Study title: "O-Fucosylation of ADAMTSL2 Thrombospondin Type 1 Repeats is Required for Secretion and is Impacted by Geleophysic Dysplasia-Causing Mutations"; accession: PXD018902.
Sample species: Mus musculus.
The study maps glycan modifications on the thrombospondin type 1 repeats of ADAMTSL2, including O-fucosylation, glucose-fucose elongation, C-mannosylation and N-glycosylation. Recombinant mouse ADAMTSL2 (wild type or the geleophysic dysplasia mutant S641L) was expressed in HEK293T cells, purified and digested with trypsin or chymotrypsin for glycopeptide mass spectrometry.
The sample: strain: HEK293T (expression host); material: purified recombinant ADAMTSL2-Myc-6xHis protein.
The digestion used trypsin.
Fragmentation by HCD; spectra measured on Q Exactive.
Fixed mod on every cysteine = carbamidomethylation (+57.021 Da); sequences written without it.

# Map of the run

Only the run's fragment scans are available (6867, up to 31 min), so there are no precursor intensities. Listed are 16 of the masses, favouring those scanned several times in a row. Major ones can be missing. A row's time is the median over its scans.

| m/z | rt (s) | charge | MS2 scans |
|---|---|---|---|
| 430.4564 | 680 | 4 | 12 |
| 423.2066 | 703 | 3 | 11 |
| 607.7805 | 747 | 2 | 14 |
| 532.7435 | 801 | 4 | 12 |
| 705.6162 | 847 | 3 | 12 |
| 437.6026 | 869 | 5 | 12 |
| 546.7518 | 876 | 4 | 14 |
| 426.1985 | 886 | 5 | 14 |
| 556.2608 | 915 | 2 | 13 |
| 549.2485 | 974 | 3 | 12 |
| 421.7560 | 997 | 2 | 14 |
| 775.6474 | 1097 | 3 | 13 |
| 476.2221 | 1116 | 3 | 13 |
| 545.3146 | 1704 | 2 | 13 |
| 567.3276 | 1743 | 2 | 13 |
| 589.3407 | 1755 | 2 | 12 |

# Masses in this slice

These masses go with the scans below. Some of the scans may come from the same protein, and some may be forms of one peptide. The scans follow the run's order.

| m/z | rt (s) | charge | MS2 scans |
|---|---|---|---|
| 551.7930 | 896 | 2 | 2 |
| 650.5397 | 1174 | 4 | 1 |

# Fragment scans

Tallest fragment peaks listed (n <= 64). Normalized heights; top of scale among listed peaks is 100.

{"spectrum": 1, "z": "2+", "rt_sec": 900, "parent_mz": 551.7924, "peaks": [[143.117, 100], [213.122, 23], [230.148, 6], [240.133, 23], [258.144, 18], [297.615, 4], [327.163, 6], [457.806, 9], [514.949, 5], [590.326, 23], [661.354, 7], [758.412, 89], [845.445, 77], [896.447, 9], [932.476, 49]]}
Identified fragments: 845.445 [y7], 932.476 [y8 +S], 258.144 [b3 +VAS], 240.133 [b3-H2O], 143.117 [a2], 230.148 [a3]
Rank 1: VASPKLVMEE
Confidence in the match: 0.60
Protein: RNA-splicing ligase RtcB homolog (Rtcb, Q99LF4), if the peptide is right

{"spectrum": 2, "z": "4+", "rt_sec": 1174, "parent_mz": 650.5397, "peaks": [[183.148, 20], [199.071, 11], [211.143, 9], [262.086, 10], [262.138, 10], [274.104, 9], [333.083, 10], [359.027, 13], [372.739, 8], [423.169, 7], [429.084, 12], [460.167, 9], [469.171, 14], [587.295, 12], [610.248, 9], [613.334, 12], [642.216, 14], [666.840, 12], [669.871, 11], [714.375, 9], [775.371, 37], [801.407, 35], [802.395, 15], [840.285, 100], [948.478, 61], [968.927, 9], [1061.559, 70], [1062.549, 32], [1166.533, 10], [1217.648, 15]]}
Identified fragments: no assignments
Rank 1: no confident match

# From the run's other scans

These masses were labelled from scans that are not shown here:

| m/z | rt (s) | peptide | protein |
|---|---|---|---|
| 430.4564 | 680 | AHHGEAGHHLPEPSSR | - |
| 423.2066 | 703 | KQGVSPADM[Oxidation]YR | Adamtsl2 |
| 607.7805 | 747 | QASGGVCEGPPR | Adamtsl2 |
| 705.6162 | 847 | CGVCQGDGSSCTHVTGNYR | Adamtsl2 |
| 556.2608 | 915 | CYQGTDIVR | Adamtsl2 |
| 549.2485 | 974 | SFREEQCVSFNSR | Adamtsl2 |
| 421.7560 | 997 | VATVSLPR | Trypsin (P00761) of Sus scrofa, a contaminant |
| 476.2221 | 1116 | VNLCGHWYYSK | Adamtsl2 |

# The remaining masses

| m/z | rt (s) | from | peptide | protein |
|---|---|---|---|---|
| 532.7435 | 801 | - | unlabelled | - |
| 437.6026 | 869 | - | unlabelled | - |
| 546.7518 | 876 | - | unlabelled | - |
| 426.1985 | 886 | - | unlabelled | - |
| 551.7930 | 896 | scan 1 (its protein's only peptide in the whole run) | VASPKLVMEE (uncertain) | Rtcb, if the peptide is right (rests on one peptide) |
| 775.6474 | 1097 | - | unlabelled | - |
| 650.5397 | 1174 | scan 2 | unlabelled | - |
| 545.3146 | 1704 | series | probably a PEG-type polymer or detergent, one of a series 44.026 Da apart in neutral mass | - |
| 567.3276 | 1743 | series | probably a PEG-type polymer or detergent, one of a series 44.026 Da apart in neutral mass | - |
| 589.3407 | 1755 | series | probably a PEG-type polymer or detergent, one of a series 44.026 Da apart in neutral mass | - |